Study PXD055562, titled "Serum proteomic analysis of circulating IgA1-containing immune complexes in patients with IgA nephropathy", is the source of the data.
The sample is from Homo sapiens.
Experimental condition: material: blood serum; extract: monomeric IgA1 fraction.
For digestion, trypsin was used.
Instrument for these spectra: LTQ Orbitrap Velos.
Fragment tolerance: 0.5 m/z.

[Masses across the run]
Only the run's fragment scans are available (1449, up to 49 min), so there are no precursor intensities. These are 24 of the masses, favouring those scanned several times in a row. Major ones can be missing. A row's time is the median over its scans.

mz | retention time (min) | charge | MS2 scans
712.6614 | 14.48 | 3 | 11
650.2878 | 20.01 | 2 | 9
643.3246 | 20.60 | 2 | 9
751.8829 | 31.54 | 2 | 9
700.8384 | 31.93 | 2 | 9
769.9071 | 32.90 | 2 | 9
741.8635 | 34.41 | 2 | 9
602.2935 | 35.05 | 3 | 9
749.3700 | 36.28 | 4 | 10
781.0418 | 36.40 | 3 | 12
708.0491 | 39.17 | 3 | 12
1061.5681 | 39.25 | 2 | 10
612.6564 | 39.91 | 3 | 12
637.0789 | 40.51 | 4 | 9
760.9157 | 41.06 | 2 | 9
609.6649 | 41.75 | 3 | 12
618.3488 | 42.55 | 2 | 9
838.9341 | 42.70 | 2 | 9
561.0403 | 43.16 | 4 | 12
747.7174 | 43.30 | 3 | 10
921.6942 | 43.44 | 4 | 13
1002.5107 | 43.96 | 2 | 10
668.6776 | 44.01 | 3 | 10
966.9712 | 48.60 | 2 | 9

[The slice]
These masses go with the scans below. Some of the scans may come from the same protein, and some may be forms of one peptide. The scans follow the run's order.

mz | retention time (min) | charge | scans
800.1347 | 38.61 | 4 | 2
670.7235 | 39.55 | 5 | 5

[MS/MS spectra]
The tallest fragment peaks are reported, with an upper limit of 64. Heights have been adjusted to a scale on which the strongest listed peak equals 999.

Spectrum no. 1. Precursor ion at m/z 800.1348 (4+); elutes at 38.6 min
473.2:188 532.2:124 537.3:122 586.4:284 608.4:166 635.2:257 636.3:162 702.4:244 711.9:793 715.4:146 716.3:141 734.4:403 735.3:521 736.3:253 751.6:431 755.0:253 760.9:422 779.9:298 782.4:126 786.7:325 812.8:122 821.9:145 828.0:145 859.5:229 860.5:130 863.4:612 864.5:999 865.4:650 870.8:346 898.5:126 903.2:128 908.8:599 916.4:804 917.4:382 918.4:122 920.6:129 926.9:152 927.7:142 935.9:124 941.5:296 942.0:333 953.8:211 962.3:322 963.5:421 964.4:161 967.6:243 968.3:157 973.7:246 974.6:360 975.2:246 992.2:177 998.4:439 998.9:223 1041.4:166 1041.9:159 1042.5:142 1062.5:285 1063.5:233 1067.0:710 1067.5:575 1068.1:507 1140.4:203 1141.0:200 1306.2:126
Peak assignments: 734.4: y14++; 975.2: y18++; 779.9: y21+++ +VCW; 967.6: b17++; 942.0: b26+++; 532.2: b10++ or y9++
Candidate: NIAKDSMTVCWNRPDSDGGSEIIGYIVEK
Probability: 50%
From: Titin (TTN, Q8WZ42), if the peptide is right

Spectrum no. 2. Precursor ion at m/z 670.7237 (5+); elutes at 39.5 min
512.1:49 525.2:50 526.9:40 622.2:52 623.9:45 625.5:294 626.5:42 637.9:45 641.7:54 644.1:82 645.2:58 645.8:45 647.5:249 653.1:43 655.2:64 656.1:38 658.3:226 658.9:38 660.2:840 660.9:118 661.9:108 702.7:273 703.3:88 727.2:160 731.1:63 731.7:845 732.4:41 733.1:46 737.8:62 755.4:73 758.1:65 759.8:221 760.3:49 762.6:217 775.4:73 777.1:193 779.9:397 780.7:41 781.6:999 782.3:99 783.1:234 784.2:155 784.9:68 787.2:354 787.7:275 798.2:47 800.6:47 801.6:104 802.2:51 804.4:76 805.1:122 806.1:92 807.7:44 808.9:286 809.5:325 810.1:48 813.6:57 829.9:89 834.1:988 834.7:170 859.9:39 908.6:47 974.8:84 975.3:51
Peak assignments: -
Candidate: unidentified

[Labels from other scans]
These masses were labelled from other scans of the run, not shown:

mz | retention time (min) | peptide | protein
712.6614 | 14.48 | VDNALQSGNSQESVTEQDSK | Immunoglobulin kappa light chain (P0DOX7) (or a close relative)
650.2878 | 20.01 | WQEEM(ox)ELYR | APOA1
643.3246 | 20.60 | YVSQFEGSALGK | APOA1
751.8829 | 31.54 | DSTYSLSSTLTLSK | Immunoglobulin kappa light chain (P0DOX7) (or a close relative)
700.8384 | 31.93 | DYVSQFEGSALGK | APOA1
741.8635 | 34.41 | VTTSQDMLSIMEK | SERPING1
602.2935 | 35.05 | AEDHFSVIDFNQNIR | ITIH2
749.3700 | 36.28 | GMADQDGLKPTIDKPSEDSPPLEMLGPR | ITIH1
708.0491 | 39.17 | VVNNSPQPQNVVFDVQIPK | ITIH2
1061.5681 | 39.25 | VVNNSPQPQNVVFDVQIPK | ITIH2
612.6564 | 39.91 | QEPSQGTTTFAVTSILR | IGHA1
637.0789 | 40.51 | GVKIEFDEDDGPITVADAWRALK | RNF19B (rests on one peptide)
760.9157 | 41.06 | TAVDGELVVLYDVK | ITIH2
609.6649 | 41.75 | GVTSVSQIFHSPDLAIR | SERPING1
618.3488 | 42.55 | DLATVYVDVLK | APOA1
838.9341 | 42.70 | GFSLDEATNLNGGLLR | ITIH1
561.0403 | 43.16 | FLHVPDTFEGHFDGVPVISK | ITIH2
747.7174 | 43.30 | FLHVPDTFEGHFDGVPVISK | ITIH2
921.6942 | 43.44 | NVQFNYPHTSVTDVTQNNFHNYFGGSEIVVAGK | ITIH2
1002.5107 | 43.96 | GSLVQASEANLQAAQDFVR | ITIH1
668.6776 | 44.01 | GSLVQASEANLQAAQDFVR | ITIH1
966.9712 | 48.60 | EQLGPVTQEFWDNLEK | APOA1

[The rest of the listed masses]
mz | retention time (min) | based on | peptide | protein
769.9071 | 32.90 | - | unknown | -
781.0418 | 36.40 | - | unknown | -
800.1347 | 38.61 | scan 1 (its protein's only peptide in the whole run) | NIAKDSMTVCWNRPDSDGGSEIIGYIVEK (uncertain) | TTN, if the peptide is right (rests on one peptide)
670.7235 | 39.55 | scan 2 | unknown | -